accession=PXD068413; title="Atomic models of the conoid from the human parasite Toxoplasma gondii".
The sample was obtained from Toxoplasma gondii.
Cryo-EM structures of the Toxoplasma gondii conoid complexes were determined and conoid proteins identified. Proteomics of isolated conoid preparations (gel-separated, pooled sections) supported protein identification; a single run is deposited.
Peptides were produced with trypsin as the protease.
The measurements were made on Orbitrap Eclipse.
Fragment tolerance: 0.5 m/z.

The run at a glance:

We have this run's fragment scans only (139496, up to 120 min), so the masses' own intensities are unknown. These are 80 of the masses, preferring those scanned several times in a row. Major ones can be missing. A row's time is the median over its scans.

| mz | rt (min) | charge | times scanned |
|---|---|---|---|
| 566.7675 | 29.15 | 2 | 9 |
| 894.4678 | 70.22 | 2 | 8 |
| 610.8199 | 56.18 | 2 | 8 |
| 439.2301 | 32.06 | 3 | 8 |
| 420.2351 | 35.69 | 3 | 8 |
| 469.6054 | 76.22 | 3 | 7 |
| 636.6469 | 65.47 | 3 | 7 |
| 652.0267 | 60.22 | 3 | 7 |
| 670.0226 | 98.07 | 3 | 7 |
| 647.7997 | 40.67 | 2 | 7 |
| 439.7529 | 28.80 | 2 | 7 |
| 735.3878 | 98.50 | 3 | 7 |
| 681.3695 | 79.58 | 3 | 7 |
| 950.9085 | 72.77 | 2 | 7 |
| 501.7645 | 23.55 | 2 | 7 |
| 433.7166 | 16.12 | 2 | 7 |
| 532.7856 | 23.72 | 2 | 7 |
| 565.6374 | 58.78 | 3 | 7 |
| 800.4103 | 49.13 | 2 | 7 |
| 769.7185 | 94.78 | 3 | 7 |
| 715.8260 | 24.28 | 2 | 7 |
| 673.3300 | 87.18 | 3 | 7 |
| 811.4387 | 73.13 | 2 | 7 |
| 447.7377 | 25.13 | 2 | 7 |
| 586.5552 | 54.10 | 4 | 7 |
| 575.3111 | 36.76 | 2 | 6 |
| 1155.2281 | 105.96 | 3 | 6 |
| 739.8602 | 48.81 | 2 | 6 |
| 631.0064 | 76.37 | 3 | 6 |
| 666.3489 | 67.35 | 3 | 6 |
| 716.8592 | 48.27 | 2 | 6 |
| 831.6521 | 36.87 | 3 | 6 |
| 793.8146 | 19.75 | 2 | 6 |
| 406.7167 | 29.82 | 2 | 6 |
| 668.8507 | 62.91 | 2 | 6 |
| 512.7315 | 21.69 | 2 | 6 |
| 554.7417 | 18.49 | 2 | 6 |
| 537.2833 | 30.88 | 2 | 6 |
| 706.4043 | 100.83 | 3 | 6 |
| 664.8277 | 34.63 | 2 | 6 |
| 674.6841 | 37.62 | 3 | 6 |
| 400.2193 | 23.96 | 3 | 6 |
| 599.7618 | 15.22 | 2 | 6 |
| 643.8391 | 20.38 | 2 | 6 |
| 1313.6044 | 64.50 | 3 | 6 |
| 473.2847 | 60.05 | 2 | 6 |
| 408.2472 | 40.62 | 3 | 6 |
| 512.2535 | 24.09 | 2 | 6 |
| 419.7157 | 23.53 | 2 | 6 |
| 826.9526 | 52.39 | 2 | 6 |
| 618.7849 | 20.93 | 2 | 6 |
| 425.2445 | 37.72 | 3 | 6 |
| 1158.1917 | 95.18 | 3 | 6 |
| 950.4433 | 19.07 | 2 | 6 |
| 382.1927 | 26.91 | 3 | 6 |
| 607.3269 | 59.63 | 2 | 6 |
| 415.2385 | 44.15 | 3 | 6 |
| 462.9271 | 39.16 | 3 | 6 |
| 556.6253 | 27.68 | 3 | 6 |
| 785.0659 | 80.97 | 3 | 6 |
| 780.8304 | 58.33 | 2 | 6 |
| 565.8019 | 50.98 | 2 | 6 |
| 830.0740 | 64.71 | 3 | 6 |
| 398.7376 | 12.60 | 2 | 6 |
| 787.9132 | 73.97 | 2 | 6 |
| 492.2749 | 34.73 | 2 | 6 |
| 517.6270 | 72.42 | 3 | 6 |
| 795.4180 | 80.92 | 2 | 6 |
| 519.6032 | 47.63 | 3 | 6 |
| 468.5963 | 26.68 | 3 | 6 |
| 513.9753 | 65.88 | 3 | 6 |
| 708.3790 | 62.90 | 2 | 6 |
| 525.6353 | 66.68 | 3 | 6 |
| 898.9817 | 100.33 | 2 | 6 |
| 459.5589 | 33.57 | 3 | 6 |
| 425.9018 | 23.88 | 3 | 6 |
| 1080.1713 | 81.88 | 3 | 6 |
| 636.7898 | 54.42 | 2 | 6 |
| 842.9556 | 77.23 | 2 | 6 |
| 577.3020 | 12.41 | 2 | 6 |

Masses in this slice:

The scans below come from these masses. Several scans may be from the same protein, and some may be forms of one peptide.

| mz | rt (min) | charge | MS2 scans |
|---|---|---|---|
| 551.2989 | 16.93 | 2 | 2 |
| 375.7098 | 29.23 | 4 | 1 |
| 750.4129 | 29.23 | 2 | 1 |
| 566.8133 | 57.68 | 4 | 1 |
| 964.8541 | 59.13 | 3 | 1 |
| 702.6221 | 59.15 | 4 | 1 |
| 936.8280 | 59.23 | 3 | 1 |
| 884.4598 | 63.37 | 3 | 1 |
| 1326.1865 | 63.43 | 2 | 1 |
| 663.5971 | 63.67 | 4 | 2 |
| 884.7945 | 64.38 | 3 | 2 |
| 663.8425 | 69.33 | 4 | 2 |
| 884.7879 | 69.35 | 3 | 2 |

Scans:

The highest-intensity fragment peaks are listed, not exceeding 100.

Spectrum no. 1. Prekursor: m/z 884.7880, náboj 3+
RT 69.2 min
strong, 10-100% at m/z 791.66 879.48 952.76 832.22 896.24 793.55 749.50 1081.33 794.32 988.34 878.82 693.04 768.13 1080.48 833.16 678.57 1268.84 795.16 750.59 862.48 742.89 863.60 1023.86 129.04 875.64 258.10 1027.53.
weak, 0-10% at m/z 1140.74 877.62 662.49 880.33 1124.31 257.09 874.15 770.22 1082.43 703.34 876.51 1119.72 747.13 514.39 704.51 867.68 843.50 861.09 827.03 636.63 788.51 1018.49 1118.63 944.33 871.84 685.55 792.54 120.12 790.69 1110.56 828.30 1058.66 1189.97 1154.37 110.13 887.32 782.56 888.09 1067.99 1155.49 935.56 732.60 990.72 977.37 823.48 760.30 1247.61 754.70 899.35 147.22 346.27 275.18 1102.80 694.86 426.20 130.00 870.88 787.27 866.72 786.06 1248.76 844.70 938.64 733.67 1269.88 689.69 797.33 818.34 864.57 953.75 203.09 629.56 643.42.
Ions assigned:
- y(1), 147.22
- y(2), 275.18
- y(3), 346.27
- y(6), 678.57
- y(7), 749.50
- y(8), 862.48
- y(9), 990.72
- y(10), 1118.63
- y(12)++, 693.04
- y(15)++, 877.62
- b(9), 1027.53
- b(9)++, 514.39
- b(10), 1140.74
- b(11), 1268.84
- b(12)++, 703.34
- b(13)++, 768.13
- b(14)++, 832.22
- b(15)++, 896.24
- b(16)++, 952.76
- b(17)++, 988.34
- b(18)++, 1023.86
- b(19)++, 1080.48
- b(20)++, 1154.37
- b(3)-NH3 or y(2)-H2O, 257.09
- H immonium, 110.13
- F immonium, 120.12
- b(11) iso1, 1269.88
Candidate: ASN[+0.9840]DRLQIQLQHEQQLAANFAQK
Probability: 0.75
Could also be: ASNDRLQ[+0.9840]IQLQHEQQLAANFAQK, probability 0.15
The doubt is over which residue is modified.
Source protein: Uncharacterized protein (TGME49_258090, S8GBZ2)

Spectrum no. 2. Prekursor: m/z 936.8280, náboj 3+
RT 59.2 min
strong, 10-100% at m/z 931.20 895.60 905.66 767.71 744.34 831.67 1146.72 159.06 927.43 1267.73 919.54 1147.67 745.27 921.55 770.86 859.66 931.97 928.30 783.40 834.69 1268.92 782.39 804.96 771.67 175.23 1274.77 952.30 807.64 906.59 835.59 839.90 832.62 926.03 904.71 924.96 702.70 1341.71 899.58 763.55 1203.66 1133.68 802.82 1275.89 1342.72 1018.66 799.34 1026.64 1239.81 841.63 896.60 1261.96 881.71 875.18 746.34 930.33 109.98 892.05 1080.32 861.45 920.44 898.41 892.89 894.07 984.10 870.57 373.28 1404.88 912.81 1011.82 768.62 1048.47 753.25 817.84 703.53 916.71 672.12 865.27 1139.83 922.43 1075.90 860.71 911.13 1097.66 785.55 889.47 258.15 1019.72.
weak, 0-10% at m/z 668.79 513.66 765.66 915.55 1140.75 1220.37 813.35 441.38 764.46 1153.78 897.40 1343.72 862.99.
Ions assigned:
- y(1), 175.23
- y(6), 763.55
- y(7), 834.69
- y(8), 905.66
- y(9), 1018.66
- y(10), 1146.72
- y(11), 1274.77
- y(12)++, 702.70
- b(2), 159.06
- b(7), 785.55
- b(8), 898.41
- b(9), 1026.64
- b(10), 1139.83
- b(11), 1267.73
- b(12), 1404.88
- b(13)++, 767.71
- b(14)++, 831.67
- b(15)++, 895.60
- b(16)++, 952.30
- b(19)++, 1080.32
- b(20)++, 1153.78
- H immonium, 109.98
- y(8) iso1, 906.59
- y(9) iso1, 1019.72
- b(10) iso1, 1140.75
- y(10) iso1, 1147.67
- b(11) iso1, 1268.92
- y(11) iso1, 1275.89
Candidate: ASNDRLQIQLQHEQQLAANFAQKR picked at isotope +1
Probability: 0.98
Could also be: nothing close
Source protein: Uncharacterized protein (TGME49_258090, S8GBZ2)

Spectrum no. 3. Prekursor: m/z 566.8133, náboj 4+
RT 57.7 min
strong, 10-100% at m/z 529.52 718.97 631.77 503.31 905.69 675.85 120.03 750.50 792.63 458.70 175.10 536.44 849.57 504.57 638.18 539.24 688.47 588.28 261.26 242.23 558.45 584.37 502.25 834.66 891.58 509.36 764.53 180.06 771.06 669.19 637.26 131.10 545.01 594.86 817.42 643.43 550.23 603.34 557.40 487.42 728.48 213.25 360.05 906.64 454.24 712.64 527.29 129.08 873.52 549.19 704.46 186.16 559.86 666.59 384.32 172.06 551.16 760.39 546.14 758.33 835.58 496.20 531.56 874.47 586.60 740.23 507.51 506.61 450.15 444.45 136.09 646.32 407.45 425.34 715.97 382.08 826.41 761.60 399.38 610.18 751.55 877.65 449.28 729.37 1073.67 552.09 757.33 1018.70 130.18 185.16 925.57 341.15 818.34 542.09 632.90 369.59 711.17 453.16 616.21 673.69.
Ions assigned:
- y(1), 175.10
- y(4), 502.25
- y(7), 834.66
- y(8), 905.69
- y(9), 1018.70
- y(11)++, 638.18
- y(13)++, 771.06
- y(15)++, 891.58
- b(2), 242.23
- b(9)++, 559.86
- b(12)++, 715.97
- F immonium, 120.03
- y(7) iso1, 835.58
- y(8) iso1, 906.64
Candidate: LQIQLQHEQQLAANFAQKR
Probability: 0.85
Could also be: nothing close
Source protein: Uncharacterized protein (TGME49_258090, S8GBZ2)

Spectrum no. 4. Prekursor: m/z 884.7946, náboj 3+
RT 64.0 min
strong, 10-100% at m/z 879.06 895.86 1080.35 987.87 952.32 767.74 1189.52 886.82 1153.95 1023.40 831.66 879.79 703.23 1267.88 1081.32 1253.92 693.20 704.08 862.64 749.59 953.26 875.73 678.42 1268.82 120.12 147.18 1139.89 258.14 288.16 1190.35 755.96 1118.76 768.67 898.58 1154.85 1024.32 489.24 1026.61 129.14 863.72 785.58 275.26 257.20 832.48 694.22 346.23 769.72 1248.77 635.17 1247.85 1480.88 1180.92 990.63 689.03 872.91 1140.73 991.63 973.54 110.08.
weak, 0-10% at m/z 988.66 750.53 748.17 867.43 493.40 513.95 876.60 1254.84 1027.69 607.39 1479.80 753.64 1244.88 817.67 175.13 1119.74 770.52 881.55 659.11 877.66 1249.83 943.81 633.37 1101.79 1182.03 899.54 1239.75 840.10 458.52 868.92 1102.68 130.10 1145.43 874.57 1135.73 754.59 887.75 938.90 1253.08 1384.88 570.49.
Ions assigned:
- y(1), 147.18
- y(2), 275.26
- y(3), 346.23
- y(4), 493.40
- y(5), 607.39
- y(6), 678.42
- y(7), 749.59
- y(8), 862.64
- y(9), 990.63
- y(10), 1118.76
- y(11), 1247.85
- y(12), 1384.88
- y(12)++, 693.20
- b(7), 785.58
- b(8), 898.58
- b(9), 1026.61
- b(9)++, 513.95
- b(10), 1139.89
- b(10)++, 570.49
- b(11), 1267.88
- b(12)++, 703.23
- b(13)++, 767.74
- b(14)++, 831.66
- b(15)++, 895.86
- b(16)++, 952.32
- b(17)++, 987.87
- b(17)+++, 659.11
- b(18)++, 1023.40
- b(19)++, 1080.35
- b(20)++, 1153.95
- b(21)++, 1189.52
- b(22)++, 1253.08
- y(10)-NH3, 1101.79
- b(8)-NH3, 881.55
- b(15)-H2O++, 886.82
- H immonium, 110.08
- F immonium, 120.12
- y(7) iso1, 750.53
- y(8) iso1, 863.72
- b(8) iso1, 899.54
- b(9) iso1, 1027.69
- y(10) iso1, 1119.74
- b(10) iso1, 1140.73
- b(11) iso1, 1268.82
Candidate: ASNDRLQIQLQHEQQLAANFAQK picked at isotope +1
Probability: 0.80
Could also be: ASNDRLQIQLQ[+0.9840]HEQQLAANFAQK, probability 0.05; ASNDRLQIQLQHEQQ[+0.9840]LAANFAQK, probability 0.05
The extra dalton could be deamidation or an isotope peak.
Source protein: Uncharacterized protein (TGME49_258090, S8GBZ2)

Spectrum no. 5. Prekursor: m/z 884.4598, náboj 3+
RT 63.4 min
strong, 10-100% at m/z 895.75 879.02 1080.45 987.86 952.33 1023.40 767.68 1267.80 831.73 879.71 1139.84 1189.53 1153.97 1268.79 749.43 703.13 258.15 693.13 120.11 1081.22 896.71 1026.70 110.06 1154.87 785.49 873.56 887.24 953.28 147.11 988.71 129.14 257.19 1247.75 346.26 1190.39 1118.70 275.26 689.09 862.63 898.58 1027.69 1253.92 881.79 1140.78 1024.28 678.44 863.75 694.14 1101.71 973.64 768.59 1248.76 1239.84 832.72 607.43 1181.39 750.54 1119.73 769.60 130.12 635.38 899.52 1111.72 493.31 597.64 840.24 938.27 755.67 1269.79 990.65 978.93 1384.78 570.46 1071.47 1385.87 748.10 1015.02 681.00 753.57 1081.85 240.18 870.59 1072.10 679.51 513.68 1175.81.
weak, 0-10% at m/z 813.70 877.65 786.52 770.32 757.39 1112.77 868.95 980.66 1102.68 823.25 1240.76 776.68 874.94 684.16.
Ions assigned:
- y(1), 147.11
- y(2), 275.26
- y(3), 346.26
- y(4), 493.31
- y(5), 607.43
- y(6), 678.44
- y(7), 749.43
- y(8), 862.63
- y(9), 990.65
- y(10), 1118.70
- y(11), 1247.75
- y(12), 1384.78
- y(12)++, 693.13
- y(14)++, 813.70
- y(15)++, 877.65
- b(7), 785.49
- b(8), 898.58
- b(9), 1026.70
- b(10), 1139.84
- b(10)++, 570.46
- b(11), 1267.80
- b(12)++, 703.13
- b(13)++, 767.68
- b(14)++, 831.73
- b(15)++, 895.75
- b(16)++, 952.33
- b(17)++, 987.86
- b(18)++, 1023.40
- b(19)++, 1080.45
- b(20)++, 1153.97
- b(21)++, 1189.53
- y(9)-NH3, 973.64
- y(10)-NH3, 1101.71
- H immonium, 110.06
- F immonium, 120.11
- y(6) iso1, 679.51
- y(7) iso1, 750.54
- b(7) iso1, 786.52
- b(8) iso1, 899.52
- b(9) iso1, 1027.69
- y(10)-NH3 iso1, 1102.68
- y(10) iso1, 1119.73
- b(10) iso1, 1140.78
- y(11) iso1, 1248.76
- b(11) iso1, 1268.79
- y(12) iso1, 1385.87
Candidate: ASNDRLQIQLQHEQQLAANFAQK
Probability: 0.99
Could also be: nothing close
Source protein: Uncharacterized protein (TGME49_258090, S8GBZ2)

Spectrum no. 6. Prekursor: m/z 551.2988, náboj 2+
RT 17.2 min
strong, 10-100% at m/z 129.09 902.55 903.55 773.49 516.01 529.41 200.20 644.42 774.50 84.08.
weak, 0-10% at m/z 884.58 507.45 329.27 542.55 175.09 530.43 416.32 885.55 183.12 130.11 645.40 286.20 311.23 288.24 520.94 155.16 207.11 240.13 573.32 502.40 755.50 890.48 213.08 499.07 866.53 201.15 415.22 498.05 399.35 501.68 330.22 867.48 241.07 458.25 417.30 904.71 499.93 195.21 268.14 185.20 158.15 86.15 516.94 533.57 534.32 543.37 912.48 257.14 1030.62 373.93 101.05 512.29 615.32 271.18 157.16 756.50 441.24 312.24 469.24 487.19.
Ions assigned:
- y(1), 175.09
- y(2), 288.24
- y(3), 416.32
- y(4), 529.41
- y(5), 644.42
- y(6), 773.49
- y(7), 902.55
- y(8)++, 516.01
- b(2), 200.20
- b(3), 329.27
- b(5), 573.32
- y(6)-H2O, 755.50
- y(7)-H2O, 884.58
- b(2)-NH3, 183.12
- b(3)-H2O, 311.23
- p-H2O++, 542.55
- y(3) iso1, 417.30
- y(4) iso1, 530.43
- y(5) iso1, 645.40
- y(6) iso1, 774.50
- y(7) iso1, 903.55
Candidate: AKEEDLQLR
Probability: 0.99
Could also be: nothing close
Source protein: Uncharacterized protein (TGME49_258090, S8GBZ2)

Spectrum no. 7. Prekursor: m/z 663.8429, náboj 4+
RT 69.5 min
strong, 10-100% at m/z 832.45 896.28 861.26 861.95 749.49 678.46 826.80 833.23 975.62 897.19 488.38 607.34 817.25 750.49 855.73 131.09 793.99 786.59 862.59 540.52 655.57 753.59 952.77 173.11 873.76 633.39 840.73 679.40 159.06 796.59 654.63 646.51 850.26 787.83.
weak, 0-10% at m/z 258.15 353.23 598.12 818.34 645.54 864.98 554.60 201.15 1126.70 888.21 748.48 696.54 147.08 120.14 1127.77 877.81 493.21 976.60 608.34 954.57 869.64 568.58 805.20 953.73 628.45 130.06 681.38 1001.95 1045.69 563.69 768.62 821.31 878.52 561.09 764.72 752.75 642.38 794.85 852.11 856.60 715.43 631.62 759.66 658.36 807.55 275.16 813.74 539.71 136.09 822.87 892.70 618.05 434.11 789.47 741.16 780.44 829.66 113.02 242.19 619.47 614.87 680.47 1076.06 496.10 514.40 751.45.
Compared with scan 5, this peptide measures about 0.98 Da heavier. Recurring here: scan 5's b(16)++, y(1), y(2), y(5), y(6), y(7), y(8) and y(14)++.
Ions assigned:
- y(1), 147.08
- y(2), 275.16
- y(5), 607.34
- y(6), 678.46
- y(7), 749.49
- y(8), 862.59
- y(14)++, 813.74
- y(22)+++, 861.26
- b(2), 159.06
- b(6), 658.36
- b(7), 786.59
- b(15)++, 896.28
- b(16)++, 952.77
- a(2), 131.09
- F immonium, 120.14
- y(5) iso1, 608.34
- y(6) iso1, 679.40
- y(7) iso1, 750.49
Candidate: ASN[+0.9840]DRLQIQLQHEQQLAANFAQK
Probability: 0.75
Could also be: ASNDR[+0.9840]LQIQLQHEQQLAANFAQK, probability 0.10; ASNDRLQ[+0.9840]IQLQHEQQLAANFAQK, probability 0.05
The doubt is over which residue is modified.
Source protein: Uncharacterized protein (TGME49_258090, S8GBZ2)

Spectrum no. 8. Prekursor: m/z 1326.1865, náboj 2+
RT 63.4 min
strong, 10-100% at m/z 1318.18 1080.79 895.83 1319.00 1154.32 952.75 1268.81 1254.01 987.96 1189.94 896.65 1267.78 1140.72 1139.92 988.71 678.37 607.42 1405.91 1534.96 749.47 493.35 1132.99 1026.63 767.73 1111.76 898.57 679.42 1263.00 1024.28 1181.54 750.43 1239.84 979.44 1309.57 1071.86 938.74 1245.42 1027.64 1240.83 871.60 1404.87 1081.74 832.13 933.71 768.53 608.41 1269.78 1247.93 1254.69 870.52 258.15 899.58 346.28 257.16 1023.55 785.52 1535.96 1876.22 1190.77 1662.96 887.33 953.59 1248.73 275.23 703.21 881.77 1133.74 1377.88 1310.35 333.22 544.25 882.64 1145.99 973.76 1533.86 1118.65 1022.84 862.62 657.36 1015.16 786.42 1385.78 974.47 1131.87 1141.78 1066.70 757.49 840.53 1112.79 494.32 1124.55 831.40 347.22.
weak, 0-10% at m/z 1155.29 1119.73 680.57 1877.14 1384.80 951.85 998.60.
The same neutral mass as scan 5, in a different charge state and at about the same time. The peaks in common include scan 5's y(3), y(4), y(5), y(6), y(7), y(8), y(10) and y(12).
Ions assigned:
- y(2), 275.23
- y(3), 346.28
- y(4), 493.35
- y(5), 607.42
- y(6), 678.37
- y(7), 749.47
- y(8), 862.62
- y(10), 1118.65
- y(12), 1384.80
- y(19)++, 1132.99
- b(5), 544.25
- b(6), 657.36
- b(7), 785.52
- b(8), 898.57
- b(9), 1026.63
- b(11), 1267.78
- b(12), 1404.87
- b(13), 1533.86
- b(15)++, 895.83
- y(2)-H2O, 257.16
- a(7), 757.49
- a(8), 870.52
- a(9), 998.60
- a(10), 1111.76
- y(4) iso1, 494.32
- b(8) iso1, 899.58
- b(9) iso1, 1027.64
- y(10) iso1, 1119.73
Candidate: ASNDRLQIQLQHEQQLAANFAQK
Probability: 0.99
Could also be: nothing close
Source protein: Uncharacterized protein (TGME49_258090, S8GBZ2)

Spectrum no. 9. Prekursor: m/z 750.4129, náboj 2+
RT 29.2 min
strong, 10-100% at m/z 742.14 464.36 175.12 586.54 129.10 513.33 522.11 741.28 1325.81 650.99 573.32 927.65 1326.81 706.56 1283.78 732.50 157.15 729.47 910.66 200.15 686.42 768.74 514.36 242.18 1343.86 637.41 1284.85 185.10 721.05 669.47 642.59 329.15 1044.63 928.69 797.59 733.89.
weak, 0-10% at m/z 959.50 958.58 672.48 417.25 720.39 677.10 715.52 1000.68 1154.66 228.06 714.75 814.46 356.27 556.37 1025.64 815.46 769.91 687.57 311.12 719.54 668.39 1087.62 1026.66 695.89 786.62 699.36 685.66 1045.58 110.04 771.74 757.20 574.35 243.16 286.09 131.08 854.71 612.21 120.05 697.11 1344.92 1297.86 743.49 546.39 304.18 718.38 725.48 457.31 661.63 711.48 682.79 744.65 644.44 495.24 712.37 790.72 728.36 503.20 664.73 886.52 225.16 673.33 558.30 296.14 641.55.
Relative to scan 6, this peptide measures about 398.23 Da heavier. Shared peaks include that scan's b(2), b(3) and y(1). Shifted by that mass: scan 6's y(4) to 927.65 (y(7) here).
Ions assigned:
- y(1), 175.12
- y(2), 304.18
- y(3), 417.25
- y(7), 927.65
- y(8)++, 522.11
- y(9)++, 586.54
- y(10)++, 650.99
- b(2), 200.15
- b(3), 329.15
- b(11), 1325.81
- y(1)-H2O, 157.15
- y(5)-NH3, 669.47
- y(8)-NH3, 1025.64
- y(9)-NH3, 1154.66
- y(10)-NH3, 1283.78
- a(11), 1297.86
- y(7)++ or b(8)++, 464.36
- b(5)-NH3 or y(4)-NH3, 556.37
- b(5) or y(4), 573.32
- b(6) or y(5), 686.42
- b(7) or y(6), 814.46
- y(7)-NH3 or b(8)-NH3, 910.66
- p-H2O++, 741.28
- y(7) iso1, 928.69
- y(10)-NH3 iso1, 1284.85
- b(11) iso1, 1326.81
Candidate: AKEEDLQLRLER
Probability: 0.99
Could also be: nothing close
Source protein: Uncharacterized protein (TGME49_258090, S8GBZ2)

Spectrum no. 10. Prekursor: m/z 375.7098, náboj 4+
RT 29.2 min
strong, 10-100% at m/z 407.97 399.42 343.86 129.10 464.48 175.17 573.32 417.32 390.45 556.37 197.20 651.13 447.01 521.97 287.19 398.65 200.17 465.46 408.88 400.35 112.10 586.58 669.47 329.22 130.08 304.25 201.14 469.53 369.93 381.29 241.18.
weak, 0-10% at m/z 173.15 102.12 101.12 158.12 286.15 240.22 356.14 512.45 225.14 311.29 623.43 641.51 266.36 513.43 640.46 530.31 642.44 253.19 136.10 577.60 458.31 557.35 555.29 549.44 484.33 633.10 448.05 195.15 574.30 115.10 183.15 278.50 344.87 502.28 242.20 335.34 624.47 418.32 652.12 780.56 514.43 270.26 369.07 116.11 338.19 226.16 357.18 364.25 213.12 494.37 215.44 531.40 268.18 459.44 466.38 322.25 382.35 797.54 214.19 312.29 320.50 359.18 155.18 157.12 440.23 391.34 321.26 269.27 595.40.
Same neutral mass as scan 9, at another charge and at about the same time. The peaks in common include that scan's b(2), b(3), y(1), y(2), y(3), y(8)++, y(9)++ and y(10)++.
Ions assigned:
- y(1), 175.17
- y(2), 304.25
- y(3), 417.32
- y(8)++, 521.97
- y(9)++, 586.58
- y(10)++, 651.13
- b(2), 200.17
- b(3), 329.22
- b(4), 458.31
- b(6)++, 343.86
- y(1)-NH3, 158.12
- y(2)-H2O, 286.15
- y(4)-NH3, 556.37
- y(5)-NH3, 669.47
- b(2)-NH3, 183.15
- b(4)-H2O, 440.23
- y(6)++ or b(7)++, 407.97
- y(7)++ or b(8)++, 464.48
- b(5) or y(4), 573.32
- y(3) iso1, 418.32
- y(4)-NH3 iso1, 557.35
Candidate: AKEEDLQLRLER
Probability: 0.99
Could also be: nothing close
Source protein: Uncharacterized protein (TGME49_258090, S8GBZ2)

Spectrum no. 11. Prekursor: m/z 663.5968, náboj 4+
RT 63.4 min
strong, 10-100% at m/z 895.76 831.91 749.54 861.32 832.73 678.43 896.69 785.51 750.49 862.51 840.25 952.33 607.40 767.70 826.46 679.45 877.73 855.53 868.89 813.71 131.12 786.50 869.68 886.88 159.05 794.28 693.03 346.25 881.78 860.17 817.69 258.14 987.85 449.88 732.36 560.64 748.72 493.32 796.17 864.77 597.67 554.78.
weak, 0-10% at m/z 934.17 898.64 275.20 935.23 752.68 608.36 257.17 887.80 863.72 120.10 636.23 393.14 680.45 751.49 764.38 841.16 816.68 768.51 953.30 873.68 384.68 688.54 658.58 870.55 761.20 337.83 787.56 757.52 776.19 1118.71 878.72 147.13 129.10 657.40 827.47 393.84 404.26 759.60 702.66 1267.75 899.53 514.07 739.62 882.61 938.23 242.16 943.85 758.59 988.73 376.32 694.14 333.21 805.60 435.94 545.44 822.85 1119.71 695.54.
The same neutral mass as scan 8, in a different charge state and at about the same time. Recurring here: scan 8's y(2), y(3), y(4), y(5), y(6), y(7), y(8) and y(10).
Ions assigned:
- y(1), 147.13
- y(2), 275.20
- y(3), 346.25
- y(4), 493.32
- y(5), 607.40
- y(6), 678.43
- y(7), 749.54
- y(8), 862.51
- y(10), 1118.71
- y(12)++, 693.03
- y(14)++, 813.71
- y(15)++, 877.73
- y(16)++, 934.17
- b(2), 159.05
- b(6), 657.40
- b(7), 785.51
- b(8), 898.64
- b(8)++, 449.88
- b(11), 1267.75
- b(13)++, 767.70
- b(15)++, 895.76
- b(15)+++, 597.67
- b(16)++, 952.33
- b(17)++, 987.85
- a(2), 131.12
- b(14)++ or y(21)+++, 831.91
- F immonium, 120.10
- y(5) iso1, 608.36
- y(6) iso1, 679.45
- y(7) iso1, 750.49
- b(7) iso1, 786.50
- b(8) iso1, 899.53
- y(10) iso1, 1119.71
Candidate: ASNDRLQIQLQHEQQLAANFAQK
Probability: 0.99
Could also be: nothing close
Source protein: Uncharacterized protein (TGME49_258090, S8GBZ2)

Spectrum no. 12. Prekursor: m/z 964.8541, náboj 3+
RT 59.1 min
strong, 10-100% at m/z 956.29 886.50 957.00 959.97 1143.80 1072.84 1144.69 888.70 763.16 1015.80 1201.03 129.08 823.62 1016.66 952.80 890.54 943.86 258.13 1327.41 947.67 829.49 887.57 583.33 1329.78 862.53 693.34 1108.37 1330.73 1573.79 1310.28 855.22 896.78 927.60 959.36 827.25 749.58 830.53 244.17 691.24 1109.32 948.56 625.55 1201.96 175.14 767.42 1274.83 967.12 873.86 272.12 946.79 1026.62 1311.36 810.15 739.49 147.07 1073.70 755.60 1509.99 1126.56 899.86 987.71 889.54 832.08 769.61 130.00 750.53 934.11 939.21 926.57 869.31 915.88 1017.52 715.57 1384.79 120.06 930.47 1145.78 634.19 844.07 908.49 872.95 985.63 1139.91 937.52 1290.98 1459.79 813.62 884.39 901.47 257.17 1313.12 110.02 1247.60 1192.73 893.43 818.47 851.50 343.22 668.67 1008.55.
Compared with scan 8, this peptide measures about 241.18 Da heavier. Shared peaks include scan 8's y(7), y(8) and y(12). Moved by the same mass: that scan's b(7) to 1026.62 (b(9) here).
Ions assigned:
- y(1), 147.07
- y(7), 749.58
- y(8), 862.53
- y(11), 1247.60
- y(12), 1384.79
- y(12)++, 693.34
- y(14)++, 813.62
- y(16)++, 934.11
- y(21)+++, 832.08
- y(22)++, 1290.98
- y(24)+++, 927.60
- b(9), 1026.62
- b(12)++, 691.24
- b(14)++, 823.62
- b(17)++, 1015.80
- b(18)++, 1072.84
- b(18)+++, 715.57
- b(19)++, 1108.37
- b(20)++, 1143.80
- b(21)++, 1201.03
- y(1)-H2O, 129.08
- y(2)-H2O, 257.17
- b(7)-H2O, 767.42
- b(9)-H2O, 1008.55
- b(5)++ or y(2)-NH3, 258.13
- H immonium, 110.02
- F immonium, 120.06
Candidate: LKASNDRLQIQLQHEQQLAANFAQK
Probability: 0.99
Could also be: nothing close
Source protein: Uncharacterized protein (TGME49_258090, S8GBZ2)

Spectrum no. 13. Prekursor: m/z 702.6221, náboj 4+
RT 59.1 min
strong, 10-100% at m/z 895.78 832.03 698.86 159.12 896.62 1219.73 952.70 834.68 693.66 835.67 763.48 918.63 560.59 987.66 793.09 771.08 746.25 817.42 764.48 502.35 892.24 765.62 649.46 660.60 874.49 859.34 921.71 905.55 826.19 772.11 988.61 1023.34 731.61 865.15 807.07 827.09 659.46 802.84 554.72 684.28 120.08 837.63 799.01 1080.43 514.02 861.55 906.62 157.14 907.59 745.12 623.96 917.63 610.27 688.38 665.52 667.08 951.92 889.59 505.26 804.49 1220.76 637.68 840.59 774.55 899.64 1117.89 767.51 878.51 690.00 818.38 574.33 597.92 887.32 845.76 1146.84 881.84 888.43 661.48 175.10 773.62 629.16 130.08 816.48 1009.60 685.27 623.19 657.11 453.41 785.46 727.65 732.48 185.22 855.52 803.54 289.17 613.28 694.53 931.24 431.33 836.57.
Against scan 8, the neutral mass is about 156.10 Da heavier. Recurring here: scan 8's b(7) and b(15)++. Shifted by that mass: that scan's y(2) to 431.33 (y(3) here), y(3) to 502.35 (y(4) here), y(4) to 649.46 (y(5) here), y(5) to 763.48 (y(6) here), y(7) to 905.55 (y(8) here).
Ions assigned:
- y(1), 175.10
- y(3), 431.33
- y(4), 502.35
- y(5), 649.46
- y(6), 763.48
- y(8), 905.55
- y(13)++, 771.08
- b(2), 159.12
- b(7), 785.46
- b(15)++, 895.78
- b(17)++, 987.66
- b(18)++, 1023.34
- y(1)-H2O, 157.14
- y(7)-H2O, 816.48
- b(9)-NH3, 1009.60
- b(13)++ or b(7)-H2O, 767.51
- y(7) or y(14)++, 834.68
- F immonium, 120.08
Candidate: ASNDRLQIQLQHEQQLAANFAQKR
Probability: 0.99
Could also be: nothing close
Source protein: Uncharacterized protein (TGME49_258090, S8GBZ2)

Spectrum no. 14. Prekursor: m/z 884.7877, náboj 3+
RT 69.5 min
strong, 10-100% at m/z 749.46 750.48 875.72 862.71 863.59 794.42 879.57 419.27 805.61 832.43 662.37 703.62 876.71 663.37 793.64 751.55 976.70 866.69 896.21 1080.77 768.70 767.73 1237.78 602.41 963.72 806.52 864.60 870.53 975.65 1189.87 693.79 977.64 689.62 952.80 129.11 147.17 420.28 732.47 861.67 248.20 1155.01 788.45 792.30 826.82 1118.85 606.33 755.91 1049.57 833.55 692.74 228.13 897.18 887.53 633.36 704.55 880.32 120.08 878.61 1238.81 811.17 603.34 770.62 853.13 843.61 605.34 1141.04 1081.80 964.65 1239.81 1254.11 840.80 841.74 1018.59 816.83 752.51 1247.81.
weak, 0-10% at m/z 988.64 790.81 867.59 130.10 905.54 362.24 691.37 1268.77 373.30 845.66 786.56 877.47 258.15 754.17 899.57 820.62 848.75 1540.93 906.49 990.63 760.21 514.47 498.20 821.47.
Against scan 8, the neutral mass is about 0.98 Da heavier. Recurring here: that scan's b(15)++, y(7) and y(8).
Ions assigned:
- y(1), 147.17
- y(7), 749.46
- y(8), 862.71
- y(9), 990.63
- y(12)++, 692.74
- b(7), 786.56
- b(8), 899.57
- b(9)++, 514.47
- b(11), 1268.77
- b(15)++, 896.21
- b(16)++, 952.80
- b(19)++, 1080.77
- b(21)++, 1189.87
- y(2)-NH3, 258.15
- b(12)++ or y(18)+++, 703.62
- y(21)++ or y(11), 1247.81
- F immonium, 120.08
Candidate: ASN[+0.9840]DRLQIQLQHEQQLAANFAQK
Probability: 0.70
Could also be: ASNDRLQ[+0.9840]IQLQHEQQLAANFAQK, probability 0.25
The doubt is over which residue is modified.
Source protein: Uncharacterized protein (TGME49_258090, S8GBZ2)

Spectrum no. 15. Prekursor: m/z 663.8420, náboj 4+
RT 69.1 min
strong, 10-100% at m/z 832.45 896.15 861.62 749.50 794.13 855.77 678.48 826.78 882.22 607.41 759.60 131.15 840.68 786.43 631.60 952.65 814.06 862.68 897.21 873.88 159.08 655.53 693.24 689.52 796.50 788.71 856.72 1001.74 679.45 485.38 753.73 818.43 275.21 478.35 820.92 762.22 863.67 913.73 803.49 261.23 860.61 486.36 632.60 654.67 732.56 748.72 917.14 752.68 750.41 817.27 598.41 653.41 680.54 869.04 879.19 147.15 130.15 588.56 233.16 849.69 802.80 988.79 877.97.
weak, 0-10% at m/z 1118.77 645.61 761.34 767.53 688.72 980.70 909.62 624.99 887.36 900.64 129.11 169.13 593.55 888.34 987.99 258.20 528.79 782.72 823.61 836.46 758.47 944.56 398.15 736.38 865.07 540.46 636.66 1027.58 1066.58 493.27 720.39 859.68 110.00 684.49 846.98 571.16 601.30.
Against scan 8, the neutral mass is about 0.98 Da heavier. The peaks in common include scan 8's b(15)++, y(2), y(4), y(5), y(6), y(7) and y(10).
Ions assigned:
- y(1), 147.15
- y(2), 275.21
- y(4), 493.27
- y(5), 607.41
- y(6), 678.48
- y(7), 749.50
- y(10), 1118.77
- y(20)+++, 794.13
- b(2), 159.08
- b(7), 786.43
- b(9), 1027.58
- b(15)++, 896.15
- b(16)++, 952.65
- b(17)++, 987.99
- y(1)-NH3, 130.15
- y(2)-NH3, 258.20
- a(2), 131.15
- y(6) iso1, 679.45
- y(7) iso1, 750.41
Candidate: ASN[+0.9840]DRLQIQLQHEQQLAANFAQK
Probability: 0.65
Could also be: ASNDRLQ[+0.9840]IQLQHEQQLAANFAQK, probability 0.20
The doubt is over which residue is modified.
Source protein: Uncharacterized protein (TGME49_258090, S8GBZ2), if the peptide is right

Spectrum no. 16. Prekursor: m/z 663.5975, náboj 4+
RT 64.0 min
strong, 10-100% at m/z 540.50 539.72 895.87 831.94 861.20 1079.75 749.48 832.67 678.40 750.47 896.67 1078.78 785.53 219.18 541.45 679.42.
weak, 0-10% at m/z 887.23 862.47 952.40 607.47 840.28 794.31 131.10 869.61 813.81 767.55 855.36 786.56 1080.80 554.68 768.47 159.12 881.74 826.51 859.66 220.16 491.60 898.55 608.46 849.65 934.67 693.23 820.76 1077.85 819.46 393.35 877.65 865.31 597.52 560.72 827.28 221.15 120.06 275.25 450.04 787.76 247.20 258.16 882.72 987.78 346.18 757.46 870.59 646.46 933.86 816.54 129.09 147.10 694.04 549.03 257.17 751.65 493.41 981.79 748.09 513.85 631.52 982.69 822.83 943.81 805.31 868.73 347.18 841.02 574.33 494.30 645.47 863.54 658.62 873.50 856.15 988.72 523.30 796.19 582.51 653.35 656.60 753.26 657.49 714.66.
The same neutral mass as scan 8, at another charge. The peaks in common include scan 8's b(15)++, y(2), y(3), y(4), y(5), y(6), y(7) and y(8).
Ions assigned:
- y(1), 147.10
- y(2), 275.25
- y(3), 346.18
- y(4), 493.41
- y(5), 607.47
- y(6), 678.40
- y(7), 749.48
- y(8), 862.47
- y(22)+++, 861.20
- b(2), 159.12
- b(7), 785.53
- b(8), 898.55
- b(15)++, 895.87
- b(16)++, 952.40
- a(2), 131.10
- F immonium, 120.06
- y(7) iso1, 750.47
- b(7) iso1, 786.56
- y(8) iso1, 863.54
Candidate: ASNDRLQIQLQHEQQLAANFAQK
Probability: 0.99
Could also be: nothing close
Source protein: Uncharacterized protein (TGME49_258090, S8GBZ2)

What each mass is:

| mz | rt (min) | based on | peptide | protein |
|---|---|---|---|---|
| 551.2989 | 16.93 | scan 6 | AKEEDLQLR | Uncharacterized protein (S8GBZ2) |
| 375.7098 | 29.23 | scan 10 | AKEEDLQLRLER | Uncharacterized protein (S8GBZ2) |
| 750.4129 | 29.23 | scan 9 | AKEEDLQLRLER | Uncharacterized protein (S8GBZ2) |
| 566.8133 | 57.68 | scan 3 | LQIQLQHEQQLAANFAQKR | Uncharacterized protein (S8GBZ2) |
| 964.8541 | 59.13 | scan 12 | LKASNDRLQIQLQHEQQLAANFAQK | Uncharacterized protein (S8GBZ2) |
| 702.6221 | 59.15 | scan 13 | ASNDRLQIQLQHEQQLAANFAQKR | Uncharacterized protein (S8GBZ2) |
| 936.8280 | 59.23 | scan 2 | ASNDRLQIQLQHEQQLAANFAQKR picked at isotope +1 | Uncharacterized protein (S8GBZ2) |
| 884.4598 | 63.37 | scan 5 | ASNDRLQIQLQHEQQLAANFAQK | Uncharacterized protein (S8GBZ2) |
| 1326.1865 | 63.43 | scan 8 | ASNDRLQIQLQHEQQLAANFAQK | Uncharacterized protein (S8GBZ2) |
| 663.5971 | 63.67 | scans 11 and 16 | ASNDRLQIQLQHEQQLAANFAQK | Uncharacterized protein (S8GBZ2) |
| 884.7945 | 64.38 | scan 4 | ASNDRLQIQLQHEQQLAANFAQK picked at isotope +1 (uncertain) | Uncharacterized protein (S8GBZ2) |
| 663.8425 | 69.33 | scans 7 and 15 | ASN[+0.9840]DRLQIQLQHEQQLAANFAQK (site uncertain) | Uncharacterized protein (S8GBZ2) |
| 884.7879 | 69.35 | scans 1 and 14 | ASN[+0.9840]DRLQIQLQHEQQLAANFAQK (site uncertain) | Uncharacterized protein (S8GBZ2) |

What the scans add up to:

- Scans 1, 2, 3, 4, 5, 6, 7, 8, 9, 10, 11, 12, 13, 14 and 16: 6 peptides of Uncharacterized protein (TGME49_258090, S8GBZ2). These scans cover residues 462-499 of its 954 residues. Scan 15 may belong here too.